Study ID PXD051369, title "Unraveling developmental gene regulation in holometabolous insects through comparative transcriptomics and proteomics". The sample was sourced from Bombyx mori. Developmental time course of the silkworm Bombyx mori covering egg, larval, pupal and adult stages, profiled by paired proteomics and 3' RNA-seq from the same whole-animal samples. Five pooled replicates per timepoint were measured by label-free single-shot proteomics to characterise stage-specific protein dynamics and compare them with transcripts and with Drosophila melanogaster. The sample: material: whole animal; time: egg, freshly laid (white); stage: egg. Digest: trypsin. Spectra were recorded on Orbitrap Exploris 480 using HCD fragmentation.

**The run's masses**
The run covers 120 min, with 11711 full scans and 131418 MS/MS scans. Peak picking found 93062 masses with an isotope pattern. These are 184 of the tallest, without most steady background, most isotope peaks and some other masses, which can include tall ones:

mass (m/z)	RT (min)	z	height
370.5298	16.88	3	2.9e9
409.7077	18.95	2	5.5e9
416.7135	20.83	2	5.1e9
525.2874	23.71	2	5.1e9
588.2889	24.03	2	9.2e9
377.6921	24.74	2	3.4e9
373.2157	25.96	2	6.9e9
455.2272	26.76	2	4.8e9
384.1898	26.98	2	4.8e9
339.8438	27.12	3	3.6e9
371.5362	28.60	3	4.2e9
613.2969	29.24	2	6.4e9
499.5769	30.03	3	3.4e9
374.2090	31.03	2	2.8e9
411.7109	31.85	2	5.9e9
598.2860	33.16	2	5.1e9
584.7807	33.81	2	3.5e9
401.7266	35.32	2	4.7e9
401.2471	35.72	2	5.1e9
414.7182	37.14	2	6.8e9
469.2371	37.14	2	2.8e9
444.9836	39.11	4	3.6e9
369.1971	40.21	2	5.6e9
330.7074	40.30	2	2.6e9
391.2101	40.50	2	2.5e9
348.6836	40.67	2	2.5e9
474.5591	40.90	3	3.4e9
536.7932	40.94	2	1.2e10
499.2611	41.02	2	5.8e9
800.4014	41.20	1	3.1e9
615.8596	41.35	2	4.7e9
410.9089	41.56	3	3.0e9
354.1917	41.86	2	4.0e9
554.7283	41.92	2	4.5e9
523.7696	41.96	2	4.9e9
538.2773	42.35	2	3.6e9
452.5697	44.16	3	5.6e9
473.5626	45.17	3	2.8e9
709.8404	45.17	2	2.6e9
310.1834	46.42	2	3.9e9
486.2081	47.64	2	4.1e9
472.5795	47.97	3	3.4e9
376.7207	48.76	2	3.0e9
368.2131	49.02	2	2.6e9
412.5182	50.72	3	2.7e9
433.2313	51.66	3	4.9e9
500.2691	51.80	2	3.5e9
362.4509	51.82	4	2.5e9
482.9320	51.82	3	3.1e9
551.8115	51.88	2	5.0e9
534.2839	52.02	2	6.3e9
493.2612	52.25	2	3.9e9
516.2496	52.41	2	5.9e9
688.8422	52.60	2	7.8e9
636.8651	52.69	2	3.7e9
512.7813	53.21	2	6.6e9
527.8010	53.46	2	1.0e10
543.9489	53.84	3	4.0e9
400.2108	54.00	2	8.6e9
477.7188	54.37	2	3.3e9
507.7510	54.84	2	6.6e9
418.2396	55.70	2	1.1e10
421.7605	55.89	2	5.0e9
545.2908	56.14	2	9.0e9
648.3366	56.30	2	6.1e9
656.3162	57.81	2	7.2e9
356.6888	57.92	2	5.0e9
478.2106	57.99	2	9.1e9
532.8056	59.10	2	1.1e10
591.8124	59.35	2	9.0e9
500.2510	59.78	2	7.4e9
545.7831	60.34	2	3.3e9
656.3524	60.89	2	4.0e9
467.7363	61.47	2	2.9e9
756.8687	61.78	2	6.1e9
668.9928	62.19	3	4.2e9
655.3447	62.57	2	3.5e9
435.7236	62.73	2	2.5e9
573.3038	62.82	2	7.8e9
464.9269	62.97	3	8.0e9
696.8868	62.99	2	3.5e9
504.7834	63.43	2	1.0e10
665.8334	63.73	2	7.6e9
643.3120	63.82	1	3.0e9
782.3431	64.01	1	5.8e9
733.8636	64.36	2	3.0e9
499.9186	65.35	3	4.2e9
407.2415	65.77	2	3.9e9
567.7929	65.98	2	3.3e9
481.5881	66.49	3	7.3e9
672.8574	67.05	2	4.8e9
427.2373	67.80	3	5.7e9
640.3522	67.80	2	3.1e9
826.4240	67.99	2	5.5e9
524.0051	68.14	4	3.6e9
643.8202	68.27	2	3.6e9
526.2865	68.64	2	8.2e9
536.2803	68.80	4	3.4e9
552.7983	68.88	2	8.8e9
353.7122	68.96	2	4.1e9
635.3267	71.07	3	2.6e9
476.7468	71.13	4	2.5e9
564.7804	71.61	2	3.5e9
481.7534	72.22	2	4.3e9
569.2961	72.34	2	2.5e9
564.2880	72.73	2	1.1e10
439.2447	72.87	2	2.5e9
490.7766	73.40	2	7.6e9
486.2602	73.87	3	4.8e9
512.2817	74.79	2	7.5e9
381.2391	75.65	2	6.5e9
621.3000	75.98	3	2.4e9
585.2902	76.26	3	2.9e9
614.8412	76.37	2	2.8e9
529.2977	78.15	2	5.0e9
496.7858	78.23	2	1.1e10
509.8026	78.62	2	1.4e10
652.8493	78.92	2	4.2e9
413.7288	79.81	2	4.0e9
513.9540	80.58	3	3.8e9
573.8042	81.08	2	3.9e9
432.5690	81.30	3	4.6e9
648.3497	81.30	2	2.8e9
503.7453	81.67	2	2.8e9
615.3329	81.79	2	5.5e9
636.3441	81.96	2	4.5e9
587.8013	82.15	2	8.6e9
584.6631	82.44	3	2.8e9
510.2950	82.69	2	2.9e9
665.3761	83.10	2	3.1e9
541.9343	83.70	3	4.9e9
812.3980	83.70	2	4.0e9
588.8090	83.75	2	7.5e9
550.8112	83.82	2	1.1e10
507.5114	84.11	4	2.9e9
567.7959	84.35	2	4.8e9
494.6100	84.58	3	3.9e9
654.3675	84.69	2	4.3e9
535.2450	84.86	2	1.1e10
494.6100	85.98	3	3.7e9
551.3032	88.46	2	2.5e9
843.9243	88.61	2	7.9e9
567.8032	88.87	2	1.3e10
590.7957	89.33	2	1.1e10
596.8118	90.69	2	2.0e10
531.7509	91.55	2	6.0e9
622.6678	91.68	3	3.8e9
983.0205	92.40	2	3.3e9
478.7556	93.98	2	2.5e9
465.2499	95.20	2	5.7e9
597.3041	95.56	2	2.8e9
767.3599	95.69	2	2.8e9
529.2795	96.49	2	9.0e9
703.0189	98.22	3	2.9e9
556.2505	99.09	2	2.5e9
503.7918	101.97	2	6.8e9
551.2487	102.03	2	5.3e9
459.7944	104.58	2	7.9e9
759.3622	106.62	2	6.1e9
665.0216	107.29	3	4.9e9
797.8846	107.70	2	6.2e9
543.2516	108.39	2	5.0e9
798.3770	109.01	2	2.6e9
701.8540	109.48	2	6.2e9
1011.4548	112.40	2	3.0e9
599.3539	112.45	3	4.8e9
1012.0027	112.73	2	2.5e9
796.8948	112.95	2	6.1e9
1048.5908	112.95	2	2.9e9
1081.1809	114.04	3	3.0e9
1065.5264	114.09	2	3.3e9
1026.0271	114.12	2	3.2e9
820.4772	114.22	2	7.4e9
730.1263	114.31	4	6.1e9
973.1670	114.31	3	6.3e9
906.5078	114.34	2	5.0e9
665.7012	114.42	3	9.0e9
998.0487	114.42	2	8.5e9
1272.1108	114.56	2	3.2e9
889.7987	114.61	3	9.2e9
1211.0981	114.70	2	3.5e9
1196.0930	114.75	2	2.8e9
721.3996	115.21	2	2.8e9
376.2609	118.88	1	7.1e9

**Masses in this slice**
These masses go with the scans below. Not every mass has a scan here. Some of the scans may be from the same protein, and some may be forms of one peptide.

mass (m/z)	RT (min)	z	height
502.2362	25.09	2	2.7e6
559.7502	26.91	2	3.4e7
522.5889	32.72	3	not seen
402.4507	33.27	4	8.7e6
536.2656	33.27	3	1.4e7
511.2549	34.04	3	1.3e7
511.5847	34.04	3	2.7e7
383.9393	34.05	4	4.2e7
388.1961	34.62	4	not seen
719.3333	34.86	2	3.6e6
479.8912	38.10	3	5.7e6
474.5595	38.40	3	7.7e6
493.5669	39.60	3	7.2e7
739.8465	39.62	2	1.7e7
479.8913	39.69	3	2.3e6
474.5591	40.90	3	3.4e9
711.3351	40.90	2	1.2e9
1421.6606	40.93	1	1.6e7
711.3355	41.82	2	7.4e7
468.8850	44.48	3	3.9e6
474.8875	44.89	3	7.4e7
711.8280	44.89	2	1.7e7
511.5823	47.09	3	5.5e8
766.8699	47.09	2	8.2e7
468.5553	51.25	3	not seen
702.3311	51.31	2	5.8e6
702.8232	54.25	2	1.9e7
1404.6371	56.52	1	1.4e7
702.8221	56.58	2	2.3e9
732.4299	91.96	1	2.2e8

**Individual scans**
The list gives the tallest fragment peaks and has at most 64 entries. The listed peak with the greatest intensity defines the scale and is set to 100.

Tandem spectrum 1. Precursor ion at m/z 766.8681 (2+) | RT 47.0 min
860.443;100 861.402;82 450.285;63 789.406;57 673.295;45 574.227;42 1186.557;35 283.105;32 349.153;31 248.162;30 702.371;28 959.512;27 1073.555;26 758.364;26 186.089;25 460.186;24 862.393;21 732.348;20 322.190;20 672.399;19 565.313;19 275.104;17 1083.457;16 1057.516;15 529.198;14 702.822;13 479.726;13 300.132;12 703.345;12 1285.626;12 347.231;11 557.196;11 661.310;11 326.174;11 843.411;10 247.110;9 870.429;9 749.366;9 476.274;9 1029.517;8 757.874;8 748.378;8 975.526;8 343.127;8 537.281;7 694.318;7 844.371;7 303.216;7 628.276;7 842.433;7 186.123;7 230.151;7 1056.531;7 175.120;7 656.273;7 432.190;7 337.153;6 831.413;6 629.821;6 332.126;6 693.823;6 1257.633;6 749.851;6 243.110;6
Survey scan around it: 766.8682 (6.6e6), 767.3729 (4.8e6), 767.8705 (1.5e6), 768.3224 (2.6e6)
Marked peaks: 186.089 internal GQ | 243.110 internal QN | 247.110 a2 | 275.104 b2 | 300.132 internal GQN | 303.216 y2 | 332.126 b3 | 349.153 internal YGQ | 432.190 a4 | 450.285 y3 | 460.186 b4 | 537.281 y9++ | 565.313 y4 | 574.227 b5 | 629.821 y11++ | 656.273 b6-NH3 | 673.295 b6 | 693.823 b12++ | 702.371 y5 | 758.364 p-NH3++ | 789.406 y6 | 842.433 y7-H2O | 843.411 y7-NH3 | 860.443 y7 | 959.512 y8 | 1056.531 y9-NH3 | 1073.555 y9 | 1083.457 b10
Sequence: (-17.03)-QYGQNVASHDFRK
P(correct): 0.99
From: Egg-specific protein (693022, Q17219)

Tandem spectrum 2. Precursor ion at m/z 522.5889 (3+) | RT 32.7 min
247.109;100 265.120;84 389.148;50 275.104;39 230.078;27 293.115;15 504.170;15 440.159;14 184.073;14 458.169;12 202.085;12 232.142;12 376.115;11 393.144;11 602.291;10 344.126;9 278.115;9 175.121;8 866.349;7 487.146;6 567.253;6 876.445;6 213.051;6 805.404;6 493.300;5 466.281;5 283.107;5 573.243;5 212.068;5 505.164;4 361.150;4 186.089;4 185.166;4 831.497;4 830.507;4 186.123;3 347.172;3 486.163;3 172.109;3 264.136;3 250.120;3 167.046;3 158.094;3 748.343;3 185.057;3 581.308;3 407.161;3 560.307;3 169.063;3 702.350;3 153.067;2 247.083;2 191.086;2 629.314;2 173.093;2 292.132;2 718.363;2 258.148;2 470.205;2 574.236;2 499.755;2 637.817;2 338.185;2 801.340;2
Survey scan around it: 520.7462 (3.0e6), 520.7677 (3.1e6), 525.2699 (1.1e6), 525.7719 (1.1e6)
Marked peaks: none
Sequence: no confident match

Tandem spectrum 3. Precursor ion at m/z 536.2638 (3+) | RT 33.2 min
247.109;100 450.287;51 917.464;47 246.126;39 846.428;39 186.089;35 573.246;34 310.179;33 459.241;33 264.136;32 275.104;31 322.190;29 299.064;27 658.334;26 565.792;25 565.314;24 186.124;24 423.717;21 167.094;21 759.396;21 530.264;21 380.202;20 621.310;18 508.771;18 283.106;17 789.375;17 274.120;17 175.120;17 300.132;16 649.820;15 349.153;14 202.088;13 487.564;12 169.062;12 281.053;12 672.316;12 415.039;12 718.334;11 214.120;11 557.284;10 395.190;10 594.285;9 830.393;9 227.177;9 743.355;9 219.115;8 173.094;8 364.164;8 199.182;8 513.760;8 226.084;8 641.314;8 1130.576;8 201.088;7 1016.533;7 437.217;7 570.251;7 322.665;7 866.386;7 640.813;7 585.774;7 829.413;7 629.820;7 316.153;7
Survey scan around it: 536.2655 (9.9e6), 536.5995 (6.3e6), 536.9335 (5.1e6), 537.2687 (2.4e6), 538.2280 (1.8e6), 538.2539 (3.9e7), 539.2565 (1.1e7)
Relative to scan 1, the neutral mass is about 74.05 Da heavier. Recurring here: scan 1's y3 and y4. Shifted by that mass: that scan's b2 to 349.153 (b3 here).
Marked peaks: 186.089 internal GQ | 186.124 internal NV-CO | 214.120 internal NV | 264.136 a2 | 274.120 b2-H2O | 275.104 b2-NH3 | 300.132 internal GQN | 349.153 b3 | 380.202 y5++ | 423.717 y6++ | 450.287 y3 | 459.241 y7++ | 508.771 y8++ | 530.264 p-H2O+++ | 557.284 y9-NH3++ | 565.314 y4 | 565.792 y9++ | 570.251 b10-H2O++ | 573.246 b5-H2O | 621.310 y10-NH3++ | 629.820 y10++ | 649.820 y11-NH3++ | 658.334 y11++ | 672.316 b6-H2O | 743.355 b7-H2O | 759.396 y5 | 830.393 b8-H2O | 846.428 y6 | 917.464 y7 | 1016.533 y8 | 1130.576 y9
Sequence: QYGQNVASH(+57.02)DFRK
P(correct): 0.90
From: Egg-specific protein (693022, Q17219)

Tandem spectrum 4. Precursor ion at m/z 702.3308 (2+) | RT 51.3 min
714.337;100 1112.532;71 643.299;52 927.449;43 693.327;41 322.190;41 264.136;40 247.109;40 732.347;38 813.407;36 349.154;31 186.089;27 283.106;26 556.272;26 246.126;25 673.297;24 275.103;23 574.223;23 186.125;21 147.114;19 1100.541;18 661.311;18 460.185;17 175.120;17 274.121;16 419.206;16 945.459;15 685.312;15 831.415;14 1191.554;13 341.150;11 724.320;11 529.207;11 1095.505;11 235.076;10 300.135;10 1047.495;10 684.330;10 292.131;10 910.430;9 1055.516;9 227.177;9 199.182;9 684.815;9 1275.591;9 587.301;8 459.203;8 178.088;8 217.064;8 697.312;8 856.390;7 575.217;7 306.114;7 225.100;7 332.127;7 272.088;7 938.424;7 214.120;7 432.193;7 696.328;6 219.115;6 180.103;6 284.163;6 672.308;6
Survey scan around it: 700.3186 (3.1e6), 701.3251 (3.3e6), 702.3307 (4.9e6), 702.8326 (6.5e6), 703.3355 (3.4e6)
Marked peaks: none
Sequence: unassigned

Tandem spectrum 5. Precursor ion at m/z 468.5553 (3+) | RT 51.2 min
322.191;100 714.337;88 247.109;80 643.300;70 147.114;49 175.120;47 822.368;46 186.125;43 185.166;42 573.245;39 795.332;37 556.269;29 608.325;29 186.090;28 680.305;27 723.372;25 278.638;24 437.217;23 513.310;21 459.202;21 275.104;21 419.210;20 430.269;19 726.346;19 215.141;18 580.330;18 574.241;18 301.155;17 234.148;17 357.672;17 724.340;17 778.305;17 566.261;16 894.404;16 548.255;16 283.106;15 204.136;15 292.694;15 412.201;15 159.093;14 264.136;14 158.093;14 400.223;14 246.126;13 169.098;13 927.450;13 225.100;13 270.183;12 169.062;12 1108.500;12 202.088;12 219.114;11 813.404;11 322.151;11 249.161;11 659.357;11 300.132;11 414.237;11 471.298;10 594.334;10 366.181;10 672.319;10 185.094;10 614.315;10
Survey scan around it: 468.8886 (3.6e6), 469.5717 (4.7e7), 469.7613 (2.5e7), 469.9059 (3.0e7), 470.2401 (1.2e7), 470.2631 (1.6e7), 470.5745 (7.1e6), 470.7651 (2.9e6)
Marked peaks: none
Sequence: no reliable match

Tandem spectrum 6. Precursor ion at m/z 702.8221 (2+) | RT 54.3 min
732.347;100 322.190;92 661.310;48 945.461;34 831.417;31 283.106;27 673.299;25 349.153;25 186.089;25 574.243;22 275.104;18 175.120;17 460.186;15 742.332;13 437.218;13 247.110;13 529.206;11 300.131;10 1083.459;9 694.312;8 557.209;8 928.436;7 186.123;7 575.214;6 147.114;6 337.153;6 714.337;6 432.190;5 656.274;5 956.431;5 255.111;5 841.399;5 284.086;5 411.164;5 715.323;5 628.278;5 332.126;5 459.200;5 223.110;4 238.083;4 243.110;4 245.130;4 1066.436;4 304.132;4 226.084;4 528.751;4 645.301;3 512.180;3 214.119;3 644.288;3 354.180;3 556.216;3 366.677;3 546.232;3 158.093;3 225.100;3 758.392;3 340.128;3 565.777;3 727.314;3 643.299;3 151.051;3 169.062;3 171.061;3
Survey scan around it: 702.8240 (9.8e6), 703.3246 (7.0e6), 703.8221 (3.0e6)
Relative to scan 1, this peptide measures about 128.09 Da lighter. Recurring here: that scan's b2, b3, b4, b6 and b10. Moved by the same mass: that scan's y2 to 175.120 (y1 here), y3 to 322.190 (y2 here), y4 to 437.218 (y3 here), y6 to 661.310 (y5 here), y7 to 732.347 (y6 here).
Marked peaks: 158.093 y1-NH3 | 175.120 y1 | 186.089 internal GQ | 186.123 internal NV-CO | 214.119 internal NV | 225.100 internal SH | 243.110 internal QN | 247.110 a2 | 275.104 b2 | 300.131 internal GQN | 304.132 a3 | 322.190 y2 | 332.126 b3 | 340.128 internal SHD | 349.153 internal YGQ | 366.677 y6++ | 411.164 internal ASHD | 432.190 a4 | 437.218 y3 | 460.186 b4 | 528.751 y9-NH3++ | 556.216 b5-H2O | 557.209 b5-NH3 | 565.777 y10++ | 643.299 y5-H2O | 644.288 y5-NH3 | 645.301 a6 | 656.274 b6-NH3 | 661.310 y5 | 673.299 b6 | 694.312 p-NH3++ | 714.337 y6-H2O | 715.323 y6-NH3 | 727.314 b7-NH3 | 732.347 y6 | 831.417 y7 | 928.436 y8-NH3 | 945.461 y8 | 1066.436 b10-NH3 | 1083.459 b10
Sequence: (-17.03)-QYGQNVASHDFR
P(correct): 0.99
From: Egg-specific protein (693022, Q17219)

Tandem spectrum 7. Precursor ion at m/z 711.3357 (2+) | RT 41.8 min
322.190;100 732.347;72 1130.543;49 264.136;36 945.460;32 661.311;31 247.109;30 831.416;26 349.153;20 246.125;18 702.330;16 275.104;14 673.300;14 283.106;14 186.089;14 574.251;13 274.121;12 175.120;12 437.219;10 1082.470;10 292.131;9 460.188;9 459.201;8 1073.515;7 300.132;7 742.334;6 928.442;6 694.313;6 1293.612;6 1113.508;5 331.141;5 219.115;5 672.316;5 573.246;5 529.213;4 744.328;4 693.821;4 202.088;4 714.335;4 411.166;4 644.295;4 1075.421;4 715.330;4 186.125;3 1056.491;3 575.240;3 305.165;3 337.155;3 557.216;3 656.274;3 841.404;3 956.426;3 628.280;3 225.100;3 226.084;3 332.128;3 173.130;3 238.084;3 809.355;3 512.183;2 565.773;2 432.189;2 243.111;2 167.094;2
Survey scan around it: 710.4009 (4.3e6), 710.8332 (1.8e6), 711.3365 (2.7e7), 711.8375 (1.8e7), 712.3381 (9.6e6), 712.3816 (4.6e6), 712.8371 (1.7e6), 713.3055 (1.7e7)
Against scan 6, the neutral mass is about 17.03 Da heavier. The peaks in common include scan 6's y1, y2, y3, y5, y6, y7, y8 and y10++. Shifted by that mass: scan 6's b2 to 292.131, b3 to 349.153.
Marked peaks: 175.120 y1 | 186.089 internal GQ | 225.100 internal SH | 243.111 internal QN | 264.136 a2 | 274.121 b2-H2O | 275.104 b2-NH3 | 292.131 b2 | 300.132 internal GQN | 305.165 y2-NH3 | 322.190 y2 | 331.141 b3-H2O | 332.128 b3-NH3 | 349.153 b3 | 411.166 internal ASHD | 437.219 y3 | 459.201 b4-H2O | 460.188 b4-NH3 | 565.773 y10++ | 573.246 b5-H2O | 661.311 y5 | 672.316 b6-H2O | 673.300 b6-NH3 | 702.330 p-H2O++ | 714.335 y6-H2O | 732.347 y6 | 831.416 y7 | 928.442 y8-NH3 | 945.460 y8 | 1056.491 y9-NH3 | 1073.515 y9 | 1082.470 b10-H2O | 1113.508 y10-NH3 | 1130.543 y10 | 1293.612 y11
Sequence: QYGQNVASHDFR
P(correct): 0.99
From: Egg-specific protein (693022, Q17219)

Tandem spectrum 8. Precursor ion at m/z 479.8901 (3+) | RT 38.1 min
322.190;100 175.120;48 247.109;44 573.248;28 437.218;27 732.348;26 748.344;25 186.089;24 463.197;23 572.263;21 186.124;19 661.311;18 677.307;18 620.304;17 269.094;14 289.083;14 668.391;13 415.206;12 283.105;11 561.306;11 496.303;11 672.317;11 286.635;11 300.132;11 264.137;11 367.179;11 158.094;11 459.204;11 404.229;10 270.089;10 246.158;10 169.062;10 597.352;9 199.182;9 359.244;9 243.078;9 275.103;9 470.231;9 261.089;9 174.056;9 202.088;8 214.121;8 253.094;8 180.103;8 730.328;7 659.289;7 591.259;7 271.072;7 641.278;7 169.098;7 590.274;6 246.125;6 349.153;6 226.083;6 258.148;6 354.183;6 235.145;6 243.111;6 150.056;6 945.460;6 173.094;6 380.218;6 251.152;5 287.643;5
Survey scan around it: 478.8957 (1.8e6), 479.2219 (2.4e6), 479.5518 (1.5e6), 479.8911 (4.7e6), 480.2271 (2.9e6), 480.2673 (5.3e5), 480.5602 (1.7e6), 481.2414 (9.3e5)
Compared with scan 7, the neutral mass is about 15.99 Da heavier. The peaks in common include scan 7's b3, y1, y2 and y3. Shifted by that mass: scan 7's y5 to 677.307, y6 to 748.344.
Marked peaks: 158.094 y1-NH3 | 175.120 y1 | 186.089 internal GQ | 186.124 internal NV-CO | 214.121 internal NV | 243.111 internal QN | 258.148 internal VAS | 264.137 a2 | 275.103 b2-NH3 | 286.635 y4-H2O++ | 300.132 internal GQN | 322.190 y2 | 349.153 b3 | 415.206 y7-H2O++ | 437.218 y3 | 459.204 b4-H2O | 463.197 internal YGQN | 572.263 y4-H2O | 573.248 b5-H2O | 590.274 y4 | 591.259 b5 | 659.289 y5-H2O | 672.317 b6-H2O | 677.307 y5 | 730.328 y6-H2O | 748.344 y6
Sequence: QYGQNVASH(+15.99)DFR
P(correct): 0.75
From: Egg-specific protein (693022, Q17219), if the peptide is right

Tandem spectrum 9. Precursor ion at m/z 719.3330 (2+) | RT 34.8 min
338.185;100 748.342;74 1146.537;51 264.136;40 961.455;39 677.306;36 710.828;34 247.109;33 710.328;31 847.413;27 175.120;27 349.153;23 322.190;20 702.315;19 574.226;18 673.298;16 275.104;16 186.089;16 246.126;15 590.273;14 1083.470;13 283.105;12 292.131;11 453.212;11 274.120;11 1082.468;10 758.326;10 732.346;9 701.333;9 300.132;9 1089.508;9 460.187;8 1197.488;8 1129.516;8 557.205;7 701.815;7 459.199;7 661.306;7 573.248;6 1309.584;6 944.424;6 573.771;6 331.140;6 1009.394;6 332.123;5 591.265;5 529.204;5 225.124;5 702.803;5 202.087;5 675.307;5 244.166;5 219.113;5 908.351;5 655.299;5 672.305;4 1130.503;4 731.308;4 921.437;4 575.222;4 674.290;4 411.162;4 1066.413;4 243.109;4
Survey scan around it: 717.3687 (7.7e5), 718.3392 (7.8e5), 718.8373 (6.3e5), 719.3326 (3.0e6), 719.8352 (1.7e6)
Marked peaks: none
Sequence: no reliable match

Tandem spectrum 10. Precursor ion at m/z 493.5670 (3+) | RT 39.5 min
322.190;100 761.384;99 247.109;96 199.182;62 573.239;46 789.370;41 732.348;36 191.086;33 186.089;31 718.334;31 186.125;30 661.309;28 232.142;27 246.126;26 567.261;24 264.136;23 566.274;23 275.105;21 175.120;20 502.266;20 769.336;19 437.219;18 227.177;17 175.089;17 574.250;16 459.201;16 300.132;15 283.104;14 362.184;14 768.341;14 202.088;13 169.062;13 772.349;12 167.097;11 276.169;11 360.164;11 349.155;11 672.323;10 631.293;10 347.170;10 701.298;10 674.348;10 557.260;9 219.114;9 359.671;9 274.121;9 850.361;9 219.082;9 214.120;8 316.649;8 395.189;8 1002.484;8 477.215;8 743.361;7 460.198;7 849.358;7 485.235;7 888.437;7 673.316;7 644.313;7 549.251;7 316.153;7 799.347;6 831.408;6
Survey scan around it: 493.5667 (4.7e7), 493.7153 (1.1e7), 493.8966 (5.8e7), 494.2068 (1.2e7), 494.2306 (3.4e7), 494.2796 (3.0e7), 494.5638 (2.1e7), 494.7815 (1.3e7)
Relative to scan 7, this peptide measures about 57.02 Da heavier. Recurring here: that scan's b3, y1, y2 and y3. Shifted by that mass: scan 7's y5 to 718.334, y6 to 789.370, y7 to 888.437, y8 to 1002.484.
Marked peaks: 175.120 y1 | 219.114 y3++ | 264.136 a2 | 274.121 b2-H2O | 275.105 b2-NH3 | 300.132 internal GQN | 316.153 y4++ | 322.190 y2 | 349.155 b3 | 359.671 y5++ | 395.189 y6++ | 437.219 y3 | 459.201 b4-H2O | 477.215 b4 | 557.260 y9-NH3++ | 573.239 b5-H2O | 631.293 y4 | 672.323 b6-H2O | 701.298 y5-NH3 | 718.334 y5 | 743.361 b7-H2O | 772.349 y6-NH3 | 789.370 y6 | 888.437 y7 | 1002.484 y8
Sequence: QYGQNVASH(+57.02)DFR
P(correct): 0.90
From: Egg-specific protein (693022, Q17219)

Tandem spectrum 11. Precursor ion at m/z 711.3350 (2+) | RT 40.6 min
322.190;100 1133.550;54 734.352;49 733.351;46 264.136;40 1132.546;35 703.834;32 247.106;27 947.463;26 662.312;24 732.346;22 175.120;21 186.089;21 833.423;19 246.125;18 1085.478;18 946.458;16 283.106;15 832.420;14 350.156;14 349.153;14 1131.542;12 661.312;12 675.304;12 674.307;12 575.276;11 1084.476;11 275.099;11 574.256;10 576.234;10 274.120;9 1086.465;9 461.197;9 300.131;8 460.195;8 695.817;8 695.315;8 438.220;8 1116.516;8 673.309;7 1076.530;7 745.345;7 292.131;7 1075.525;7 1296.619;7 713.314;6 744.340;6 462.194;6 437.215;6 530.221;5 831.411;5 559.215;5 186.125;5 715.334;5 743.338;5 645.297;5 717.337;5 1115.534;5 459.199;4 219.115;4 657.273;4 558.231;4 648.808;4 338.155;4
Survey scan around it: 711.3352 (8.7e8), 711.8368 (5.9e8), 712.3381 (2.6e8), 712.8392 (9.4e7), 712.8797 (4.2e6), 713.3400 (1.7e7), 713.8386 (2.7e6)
The same precursor as scan 7. Recurring here: scan 7's b2, b3, y1, y2, y3, y5, y6 and y7.
Marked peaks: 175.120 y1 | 264.136 a2 | 274.120 b2-H2O | 292.131 b2 | 300.131 internal GQN | 322.190 y2 | 349.153 b3 | 437.215 y3 | 459.199 b4-H2O | 661.312 y5 | 732.346 y6 | 744.340 b7-NH3 | 831.411 y7
Sequence: QYGQNVASHDFR
P(correct): 0.99
From: Egg-specific protein (693022, Q17219)

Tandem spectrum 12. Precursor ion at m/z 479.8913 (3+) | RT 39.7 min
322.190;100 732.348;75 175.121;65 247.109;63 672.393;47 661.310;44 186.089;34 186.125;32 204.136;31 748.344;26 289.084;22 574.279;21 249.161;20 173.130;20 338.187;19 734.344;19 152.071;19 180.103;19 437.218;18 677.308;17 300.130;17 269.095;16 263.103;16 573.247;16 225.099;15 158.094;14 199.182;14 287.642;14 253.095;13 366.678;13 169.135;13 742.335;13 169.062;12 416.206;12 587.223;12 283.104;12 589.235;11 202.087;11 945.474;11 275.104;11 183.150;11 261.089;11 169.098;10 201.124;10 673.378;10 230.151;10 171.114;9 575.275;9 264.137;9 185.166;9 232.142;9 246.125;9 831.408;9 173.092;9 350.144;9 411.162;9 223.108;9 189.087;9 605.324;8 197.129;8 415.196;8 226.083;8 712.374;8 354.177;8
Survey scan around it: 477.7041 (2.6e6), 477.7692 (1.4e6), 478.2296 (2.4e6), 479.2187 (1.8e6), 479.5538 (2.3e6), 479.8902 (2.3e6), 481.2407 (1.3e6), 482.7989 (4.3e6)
Marked peaks: none
Sequence: unknown

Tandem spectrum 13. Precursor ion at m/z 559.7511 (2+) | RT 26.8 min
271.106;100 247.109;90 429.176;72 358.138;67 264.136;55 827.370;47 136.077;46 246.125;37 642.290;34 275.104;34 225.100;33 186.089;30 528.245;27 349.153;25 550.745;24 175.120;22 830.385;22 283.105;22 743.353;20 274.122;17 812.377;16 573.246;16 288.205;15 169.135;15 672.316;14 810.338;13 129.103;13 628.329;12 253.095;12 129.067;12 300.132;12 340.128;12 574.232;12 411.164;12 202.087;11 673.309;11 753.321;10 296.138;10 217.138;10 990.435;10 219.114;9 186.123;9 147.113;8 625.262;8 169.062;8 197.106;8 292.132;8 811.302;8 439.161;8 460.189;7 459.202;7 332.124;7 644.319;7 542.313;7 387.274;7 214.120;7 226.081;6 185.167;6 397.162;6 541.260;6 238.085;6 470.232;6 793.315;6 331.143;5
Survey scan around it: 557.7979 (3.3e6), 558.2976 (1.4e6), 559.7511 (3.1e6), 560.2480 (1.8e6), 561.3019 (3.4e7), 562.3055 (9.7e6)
Against scan 11, this peptide measures about 303.17 Da lighter. Shared peaks include scan 11's b2 and b3. Moved by the same mass: that scan's y5 to 358.138 (y3 here), y6 to 429.176 (y4 here), y7 to 528.245 (y5 here).
Marked peaks: 136.077 immonium Y | 186.089 internal GQ | 186.123 internal NV-CO | 197.106 internal SH-CO | 214.120 internal NV | 225.100 internal SH | 253.095 y2-H2O | 264.136 a2 | 271.106 y2 | 274.122 b2-H2O | 275.104 b2-NH3 | 292.132 b2 | 296.138 internal ASH | 300.132 internal GQN | 331.143 b3-H2O | 332.124 b3-NH3 | 340.128 y3-H2O | 349.153 b3 | 358.138 y3 | 411.164 y4-H2O | 429.176 y4 | 459.202 b4-H2O | 460.189 b4-NH3 | 528.245 y5 | 550.745 p-H2O++ | 573.246 b5-H2O | 574.232 b5-NH3 | 625.262 y6-NH3 | 642.290 y6 | 672.316 b6-H2O | 743.353 b7-H2O | 753.321 y7-NH3 | 810.338 y8-NH3 | 827.370 y8 | 830.385 b8-H2O | 990.435 y9
Sequence: QYGQNVASHD
P(correct): 0.99
From: Egg-specific protein (693022, Q17219)

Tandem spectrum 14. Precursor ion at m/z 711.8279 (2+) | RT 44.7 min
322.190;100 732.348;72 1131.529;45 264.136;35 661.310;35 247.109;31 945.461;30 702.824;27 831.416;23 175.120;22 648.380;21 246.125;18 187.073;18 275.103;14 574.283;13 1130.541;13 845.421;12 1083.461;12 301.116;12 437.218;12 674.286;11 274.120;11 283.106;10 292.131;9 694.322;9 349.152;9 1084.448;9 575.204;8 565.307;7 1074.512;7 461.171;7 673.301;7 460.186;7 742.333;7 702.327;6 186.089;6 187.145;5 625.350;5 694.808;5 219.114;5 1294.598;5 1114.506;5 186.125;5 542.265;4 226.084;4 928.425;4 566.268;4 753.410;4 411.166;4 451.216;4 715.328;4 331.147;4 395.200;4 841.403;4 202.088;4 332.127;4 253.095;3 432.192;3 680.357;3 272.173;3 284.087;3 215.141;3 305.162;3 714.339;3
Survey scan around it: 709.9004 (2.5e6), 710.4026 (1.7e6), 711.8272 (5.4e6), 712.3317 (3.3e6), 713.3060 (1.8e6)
Compared with scan 7, the neutral mass is about 0.98 Da heavier. Recurring here: that scan's b3, y1, y2, y3, y5, y6, y7 and y8. Shifted by that mass, divided by the ion's charge: scan 7's y9 to 1074.512, y10 to 1131.529, y10++ to 566.268, y11 to 1294.598.
Marked peaks: 175.120 y1 | 187.073 internal GQ(+0.98) | 253.095 internal HD | 264.136 a2 | 274.120 b2-H2O | 275.103 b2-NH3 | 292.131 b2 | 301.116 internal GQ(+0.98)N | 305.162 y2-NH3 | 322.190 y2 | 331.147 b3-H2O | 332.127 b3-NH3 | 349.152 b3 | 411.166 internal ASHD | 437.218 y3 | 460.186 b4-H2O | 461.171 b4-NH3 | 566.268 y10++ | 574.283 y4 | 661.310 y5 | 673.301 b6-H2O | 674.286 b6-NH3 | 702.824 p-H2O++ | 714.339 y6-H2O | 715.328 y6-NH3 | 732.348 y6 | 831.416 y7 | 945.461 y8 | 1074.512 y9 | 1083.461 b10-H2O | 1084.448 b10-NH3 | 1114.506 y10-NH3 | 1131.529 y10 | 1294.598 y11
Sequence: QYGQ(+0.98)NVASHDFR
P(correct): 0.99
From: Egg-specific protein (693022, Q17219)

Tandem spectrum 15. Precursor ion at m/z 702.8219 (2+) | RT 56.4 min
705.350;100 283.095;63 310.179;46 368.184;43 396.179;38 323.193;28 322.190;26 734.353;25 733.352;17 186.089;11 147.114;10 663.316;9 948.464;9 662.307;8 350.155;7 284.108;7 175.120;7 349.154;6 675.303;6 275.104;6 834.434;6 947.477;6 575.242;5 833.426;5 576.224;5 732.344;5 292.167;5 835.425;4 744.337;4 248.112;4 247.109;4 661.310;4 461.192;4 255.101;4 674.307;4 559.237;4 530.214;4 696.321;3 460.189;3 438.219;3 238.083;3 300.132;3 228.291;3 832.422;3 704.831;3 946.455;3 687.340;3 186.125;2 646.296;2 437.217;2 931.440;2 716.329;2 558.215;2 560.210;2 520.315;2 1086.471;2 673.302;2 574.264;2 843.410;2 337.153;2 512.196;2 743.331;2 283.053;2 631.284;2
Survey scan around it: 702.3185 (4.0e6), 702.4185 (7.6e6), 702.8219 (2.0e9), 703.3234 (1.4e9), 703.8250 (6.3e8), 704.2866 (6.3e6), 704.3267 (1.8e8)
Same precursor as scan 6, but 2 min later. Recurring here: scan 6's b2, b4, b6, y1, y2, y3, y5 and y6.
Marked peaks: 175.120 y1 | 247.109 a2 | 275.104 b2 | 322.190 y2 | 437.217 y3 | 460.189 b4 | 661.310 y5 | 673.302 b6 | 732.344 y6 | 744.337 b7
Sequence: (-17.03)-QYGQNVASHDFR
P(correct): 0.90
From: Egg-specific protein (693022, Q17219)

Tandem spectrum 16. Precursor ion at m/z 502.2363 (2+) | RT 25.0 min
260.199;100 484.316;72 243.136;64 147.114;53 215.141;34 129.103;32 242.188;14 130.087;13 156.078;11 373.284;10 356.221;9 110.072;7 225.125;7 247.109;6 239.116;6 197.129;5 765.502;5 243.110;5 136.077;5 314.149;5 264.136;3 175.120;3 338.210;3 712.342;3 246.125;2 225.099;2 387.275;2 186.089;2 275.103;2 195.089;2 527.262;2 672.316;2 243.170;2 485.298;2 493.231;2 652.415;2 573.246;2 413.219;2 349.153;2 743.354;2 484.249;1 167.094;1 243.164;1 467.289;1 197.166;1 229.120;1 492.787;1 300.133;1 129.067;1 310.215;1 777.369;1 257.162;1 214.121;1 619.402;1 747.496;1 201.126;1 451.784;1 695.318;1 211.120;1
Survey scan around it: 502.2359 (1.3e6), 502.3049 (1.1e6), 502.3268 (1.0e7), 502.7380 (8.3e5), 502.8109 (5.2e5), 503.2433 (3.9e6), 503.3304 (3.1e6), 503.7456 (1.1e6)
Compared with scan 13, this peptide measures about 115.03 Da lighter. Recurring here: that scan's b3. Moved by the same mass: scan 13's y2 to 156.078 (y1 here), y3 to 243.110 (y2 here), y4 to 314.149 (y3 here), y5 to 413.219 (y4 here), y6 to 527.262 (y5 here).
Marked peaks: 110.072 immonium H | 136.077 immonium Y | 156.078 y1 | 225.099 y2-H2O | 243.110 y2 | 264.136 y5++ | 275.103 b2-NH3 | 314.149 y3 | 349.153 b3 | 413.219 y4 | 493.231 p-H2O++ | 527.262 y5 | 573.246 b5-H2O | 672.316 b6-H2O | 695.318 y7-NH3 | 712.342 y7 | 743.354 b7-H2O
Sequence: QYGQNVASH
P(correct): 0.90
From: Egg-specific protein (693022, Q17219)

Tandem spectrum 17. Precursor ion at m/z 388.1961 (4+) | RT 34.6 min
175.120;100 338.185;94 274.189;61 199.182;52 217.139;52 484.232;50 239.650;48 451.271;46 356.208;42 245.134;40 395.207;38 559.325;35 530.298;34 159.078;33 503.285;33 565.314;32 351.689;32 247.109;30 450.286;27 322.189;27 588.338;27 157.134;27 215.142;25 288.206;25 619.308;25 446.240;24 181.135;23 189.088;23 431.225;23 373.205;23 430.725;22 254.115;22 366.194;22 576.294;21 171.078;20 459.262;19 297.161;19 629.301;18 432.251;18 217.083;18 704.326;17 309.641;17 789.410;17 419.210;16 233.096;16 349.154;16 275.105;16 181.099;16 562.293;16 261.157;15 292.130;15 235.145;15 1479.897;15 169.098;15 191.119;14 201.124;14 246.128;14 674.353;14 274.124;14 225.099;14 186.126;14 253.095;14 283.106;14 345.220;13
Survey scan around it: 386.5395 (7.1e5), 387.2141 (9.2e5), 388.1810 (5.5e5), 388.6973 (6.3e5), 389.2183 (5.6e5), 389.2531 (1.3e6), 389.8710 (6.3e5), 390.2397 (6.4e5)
Compared with scan 3, this peptide measures about 57.01 Da lighter. The peaks in common include scan 3's b3, y3 and y4. Moved by the same mass, divided by the ion's charge: that scan's y5++ to 351.689, y6 to 789.410, y6++ to 395.207, y7++ to 430.725.
Marked peaks: 274.124 b2-H2O | 275.105 b2-NH3 | 292.130 b2 | 349.154 b3 | 351.689 y5++ | 395.207 y6++ | 430.725 y7++ | 431.225 y7++ 13C | 450.286 y3 | 484.232 b9-H2O++ | 565.314 y4 | 789.410 y6
Sequence: QYGQNVASHDFRK
P(correct): 0.99
From: Egg-specific protein (693022, Q17219)

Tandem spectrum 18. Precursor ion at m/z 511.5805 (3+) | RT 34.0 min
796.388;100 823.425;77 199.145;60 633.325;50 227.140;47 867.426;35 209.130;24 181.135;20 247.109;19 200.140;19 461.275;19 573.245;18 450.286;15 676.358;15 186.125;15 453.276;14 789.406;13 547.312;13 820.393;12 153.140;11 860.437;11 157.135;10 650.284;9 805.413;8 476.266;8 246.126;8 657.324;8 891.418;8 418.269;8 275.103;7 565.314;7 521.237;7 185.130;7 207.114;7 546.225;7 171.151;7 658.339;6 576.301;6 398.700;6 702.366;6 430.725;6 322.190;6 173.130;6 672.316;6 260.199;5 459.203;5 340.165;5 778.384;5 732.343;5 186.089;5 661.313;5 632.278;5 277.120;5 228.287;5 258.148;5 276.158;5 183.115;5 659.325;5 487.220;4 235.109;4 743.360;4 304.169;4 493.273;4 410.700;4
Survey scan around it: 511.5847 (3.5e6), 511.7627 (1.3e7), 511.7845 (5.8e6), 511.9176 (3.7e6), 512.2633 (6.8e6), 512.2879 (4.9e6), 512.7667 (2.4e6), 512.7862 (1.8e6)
Same neutral mass as scan 1, at another charge, but 13 min earlier. Recurring here: scan 1's b2, y3, y4, y5, y6 and y7.
Marked peaks: 247.109 a2 | 275.103 b2 | 430.725 y7++ | 450.286 y3 | 565.314 y4 | 702.366 y5 | 789.406 y6 | 860.437 y7
Sequence: (-17.03)-QYGQNVASHDFRK
P(correct): 0.90
From: Egg-specific protein (693022, Q17219)

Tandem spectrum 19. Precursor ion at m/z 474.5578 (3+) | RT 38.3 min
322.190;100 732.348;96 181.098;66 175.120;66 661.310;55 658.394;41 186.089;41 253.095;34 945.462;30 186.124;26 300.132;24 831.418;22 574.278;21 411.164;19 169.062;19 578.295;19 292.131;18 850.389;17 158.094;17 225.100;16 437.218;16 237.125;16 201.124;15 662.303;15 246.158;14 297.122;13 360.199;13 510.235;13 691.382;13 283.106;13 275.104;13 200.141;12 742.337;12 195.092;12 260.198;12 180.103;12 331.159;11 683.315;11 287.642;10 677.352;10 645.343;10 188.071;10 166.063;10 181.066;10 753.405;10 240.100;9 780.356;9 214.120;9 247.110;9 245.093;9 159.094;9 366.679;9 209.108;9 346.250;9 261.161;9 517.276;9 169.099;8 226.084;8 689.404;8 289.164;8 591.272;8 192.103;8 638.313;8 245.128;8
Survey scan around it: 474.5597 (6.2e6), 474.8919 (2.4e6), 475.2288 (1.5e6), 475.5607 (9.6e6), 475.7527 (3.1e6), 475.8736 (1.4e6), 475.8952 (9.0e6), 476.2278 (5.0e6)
The same neutral mass as scan 11, in a different charge state, but 2 min earlier. The peaks in common include scan 11's b2, y1, y2, y3, y5, y6 and y7.
Marked peaks: 158.094 y1-NH3 | 175.120 y1 | 275.104 b2-NH3 | 287.642 y4++ | 292.131 b2 | 300.132 internal GQN | 322.190 y2 | 331.159 y5++ | 366.679 y6++ | 411.164 internal ASHD | 437.218 y3 | 574.278 y4 | 661.310 y5 | 732.348 y6 | 831.418 y7 | 945.462 y8
Sequence: QYGQNVASHDFR
P(correct): 0.99
From: Egg-specific protein (693022, Q17219)

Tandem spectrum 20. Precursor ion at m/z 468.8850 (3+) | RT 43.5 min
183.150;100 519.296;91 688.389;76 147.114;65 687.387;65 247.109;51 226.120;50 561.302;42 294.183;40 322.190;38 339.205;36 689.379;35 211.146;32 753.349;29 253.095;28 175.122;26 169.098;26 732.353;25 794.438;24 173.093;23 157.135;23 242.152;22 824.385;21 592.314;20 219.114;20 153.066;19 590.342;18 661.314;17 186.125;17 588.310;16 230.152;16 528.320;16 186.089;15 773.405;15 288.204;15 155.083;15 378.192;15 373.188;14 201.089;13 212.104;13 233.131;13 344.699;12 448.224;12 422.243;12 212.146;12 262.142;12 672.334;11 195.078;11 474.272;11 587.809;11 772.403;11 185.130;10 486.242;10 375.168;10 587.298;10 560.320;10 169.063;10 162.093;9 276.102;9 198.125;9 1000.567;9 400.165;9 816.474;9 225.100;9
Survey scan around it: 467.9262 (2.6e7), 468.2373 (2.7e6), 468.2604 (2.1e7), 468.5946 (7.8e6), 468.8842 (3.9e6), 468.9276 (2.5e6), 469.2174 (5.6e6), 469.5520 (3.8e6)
The same neutral mass as scan 6, at another charge, but 11 min earlier. The peaks in common include scan 6's y1, y2, y5 and y6.
Marked peaks: 175.122 y1 | 219.114 y3++ | 247.109 a2 | 322.190 y2 | 661.314 y5 | 732.353 y6
Sequence: (-17.03)-QYGQNVASHDFR
P(correct): 0.90
From: Egg-specific protein (693022, Q17219)

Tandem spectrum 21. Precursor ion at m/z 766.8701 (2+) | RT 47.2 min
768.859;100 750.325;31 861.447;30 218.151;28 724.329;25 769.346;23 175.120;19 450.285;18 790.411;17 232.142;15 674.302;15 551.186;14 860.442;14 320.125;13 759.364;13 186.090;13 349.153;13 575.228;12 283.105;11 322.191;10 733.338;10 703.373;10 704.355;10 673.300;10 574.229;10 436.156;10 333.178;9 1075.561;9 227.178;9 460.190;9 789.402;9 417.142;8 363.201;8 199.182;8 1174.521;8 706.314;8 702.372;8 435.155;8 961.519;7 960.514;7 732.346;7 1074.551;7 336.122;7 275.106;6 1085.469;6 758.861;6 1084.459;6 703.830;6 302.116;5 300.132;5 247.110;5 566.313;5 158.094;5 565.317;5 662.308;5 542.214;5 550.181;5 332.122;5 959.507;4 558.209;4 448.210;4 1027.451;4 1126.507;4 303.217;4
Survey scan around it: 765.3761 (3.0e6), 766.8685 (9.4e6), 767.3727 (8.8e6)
Same precursor as scan 1 and at about the same time. Shared peaks include that scan's b6, y2, y3, y4, y5, y6, y7 and y8.
Marked peaks: 247.110 a2 | 275.106 b2 | 303.217 y2 | 332.122 b3 | 450.285 y3 | 460.190 b4 | 565.317 y4 | 574.229 b5 | 673.300 b6 | 702.372 y5 | 789.402 y6 | 860.442 y7 | 959.507 y8
Sequence: (-17.03)-QYGQNVASHDFRK
P(correct): 0.90
From: Egg-specific protein (693022, Q17219)

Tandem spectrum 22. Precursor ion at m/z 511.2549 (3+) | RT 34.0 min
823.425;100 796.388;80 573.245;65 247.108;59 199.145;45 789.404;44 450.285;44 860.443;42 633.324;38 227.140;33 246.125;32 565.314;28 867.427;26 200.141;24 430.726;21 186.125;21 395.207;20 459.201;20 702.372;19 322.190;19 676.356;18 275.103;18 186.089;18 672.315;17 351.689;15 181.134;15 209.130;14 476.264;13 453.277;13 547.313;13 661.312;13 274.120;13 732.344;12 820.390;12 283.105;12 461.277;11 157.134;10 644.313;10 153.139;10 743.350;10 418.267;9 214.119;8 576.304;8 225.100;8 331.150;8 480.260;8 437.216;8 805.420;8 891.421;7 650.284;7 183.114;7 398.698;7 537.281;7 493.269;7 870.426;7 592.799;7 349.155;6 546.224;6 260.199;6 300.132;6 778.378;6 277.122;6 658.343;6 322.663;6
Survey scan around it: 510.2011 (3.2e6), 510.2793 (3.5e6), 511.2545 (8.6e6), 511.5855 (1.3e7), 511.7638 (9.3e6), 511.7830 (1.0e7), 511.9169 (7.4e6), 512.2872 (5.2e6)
Marked peaks: none
Sequence: unknown

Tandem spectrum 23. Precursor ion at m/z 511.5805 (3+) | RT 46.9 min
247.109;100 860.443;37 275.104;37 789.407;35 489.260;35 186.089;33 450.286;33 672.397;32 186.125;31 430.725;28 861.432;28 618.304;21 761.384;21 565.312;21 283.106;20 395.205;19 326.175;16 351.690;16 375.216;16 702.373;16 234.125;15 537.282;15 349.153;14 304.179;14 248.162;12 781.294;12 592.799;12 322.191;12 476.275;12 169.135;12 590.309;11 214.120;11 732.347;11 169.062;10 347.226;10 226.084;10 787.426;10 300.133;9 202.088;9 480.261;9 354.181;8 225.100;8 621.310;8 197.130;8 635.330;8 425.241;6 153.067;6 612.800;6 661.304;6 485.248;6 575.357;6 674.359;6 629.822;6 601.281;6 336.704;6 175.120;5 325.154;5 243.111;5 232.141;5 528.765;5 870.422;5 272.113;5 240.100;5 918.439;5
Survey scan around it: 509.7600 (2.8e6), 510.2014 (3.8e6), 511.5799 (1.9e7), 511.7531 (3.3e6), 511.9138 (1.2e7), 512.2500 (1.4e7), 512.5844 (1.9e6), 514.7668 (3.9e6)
Same precursor as scan 18, but 13 min later. The peaks in common include that scan's b2, y3, y4, y5, y6, y7 and y7++.
Marked peaks: 186.089 internal GQ | 186.125 internal NV-CO | 214.120 internal NV | 225.100 internal SH | 243.111 internal QN | 247.109 a2 | 275.104 b2 | 300.133 internal GQN | 304.179 internal FR | 349.153 internal YGQ | 351.690 y5++ | 395.205 y6++ | 430.725 y7++ | 450.286 y3 | 480.261 y8++ | 528.765 y9-NH3++ | 537.282 y9++ | 565.312 y4 | 592.799 y10-NH3++ | 621.310 y11-NH3++ | 629.822 y11++ | 702.373 y5 | 789.407 y6 | 860.443 y7
Sequence: (-17.03)-QYGQNVASHDFRK
P(correct): 0.99
From: Egg-specific protein (693022, Q17219)

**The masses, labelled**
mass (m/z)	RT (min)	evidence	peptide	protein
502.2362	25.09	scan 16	QYGQNVASH	Egg-specific protein (Q17219)
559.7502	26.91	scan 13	QYGQNVASHD	Egg-specific protein (Q17219)
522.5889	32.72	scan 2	unassigned	-
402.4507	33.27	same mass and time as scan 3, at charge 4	QYGQNVASH(+57.02)DFRK	Egg-specific protein (Q17219)
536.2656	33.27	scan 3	QYGQNVASH(+57.02)DFRK	Egg-specific protein (Q17219)
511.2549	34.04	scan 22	unassigned	-
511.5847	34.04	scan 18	(-17.03)-QYGQNVASHDFRK	Egg-specific protein (Q17219)
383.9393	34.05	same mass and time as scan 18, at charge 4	(-17.03)-QYGQNVASHDFRK	Egg-specific protein (Q17219)
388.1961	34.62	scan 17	QYGQNVASHDFRK	Egg-specific protein (Q17219)
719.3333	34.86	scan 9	unassigned	-
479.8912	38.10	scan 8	QYGQNVASH(+15.99)DFR (uncertain)	Egg-specific protein (Q17219), if the peptide is right
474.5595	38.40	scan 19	QYGQNVASHDFR	Egg-specific protein (Q17219)
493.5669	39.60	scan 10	QYGQNVASH(+57.02)DFR	Egg-specific protein (Q17219)
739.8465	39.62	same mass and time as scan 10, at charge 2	QYGQNVASH(+57.02)DFR	Egg-specific protein (Q17219)
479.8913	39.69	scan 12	unassigned	-
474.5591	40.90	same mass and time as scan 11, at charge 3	QYGQNVASHDFR	Egg-specific protein (Q17219)
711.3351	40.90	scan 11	QYGQNVASHDFR	Egg-specific protein (Q17219)
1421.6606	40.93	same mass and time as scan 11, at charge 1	QYGQNVASHDFR	Egg-specific protein (Q17219)
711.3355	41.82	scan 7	QYGQNVASHDFR	Egg-specific protein (Q17219)
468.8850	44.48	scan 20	(-17.03)-QYGQNVASHDFR	Egg-specific protein (Q17219)
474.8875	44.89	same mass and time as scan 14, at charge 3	QYGQ(+0.98)NVASHDFR	Egg-specific protein (Q17219)
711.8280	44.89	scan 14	QYGQ(+0.98)NVASHDFR	Egg-specific protein (Q17219)
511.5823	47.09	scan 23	(-17.03)-QYGQNVASHDFRK	Egg-specific protein (Q17219)
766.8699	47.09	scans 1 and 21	(-17.03)-QYGQNVASHDFRK	Egg-specific protein (Q17219)
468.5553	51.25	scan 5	unassigned	-
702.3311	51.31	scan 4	unassigned	-
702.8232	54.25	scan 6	(-17.03)-QYGQNVASHDFR	Egg-specific protein (Q17219)
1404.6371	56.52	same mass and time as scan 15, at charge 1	(-17.03)-QYGQNVASHDFR	Egg-specific protein (Q17219)
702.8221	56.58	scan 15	(-17.03)-QYGQNVASHDFR	Egg-specific protein (Q17219)
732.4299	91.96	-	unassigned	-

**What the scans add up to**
- Scans 1, 3, 6, 7, 10, 11, 13, 14, 15, 16, 17, 18, 19, 20, 21 and 23: 4 peptides of Egg-specific protein (693022, Q17219). These scans cover residues 453-465 of its 559 residues. Scan 8 may belong here too.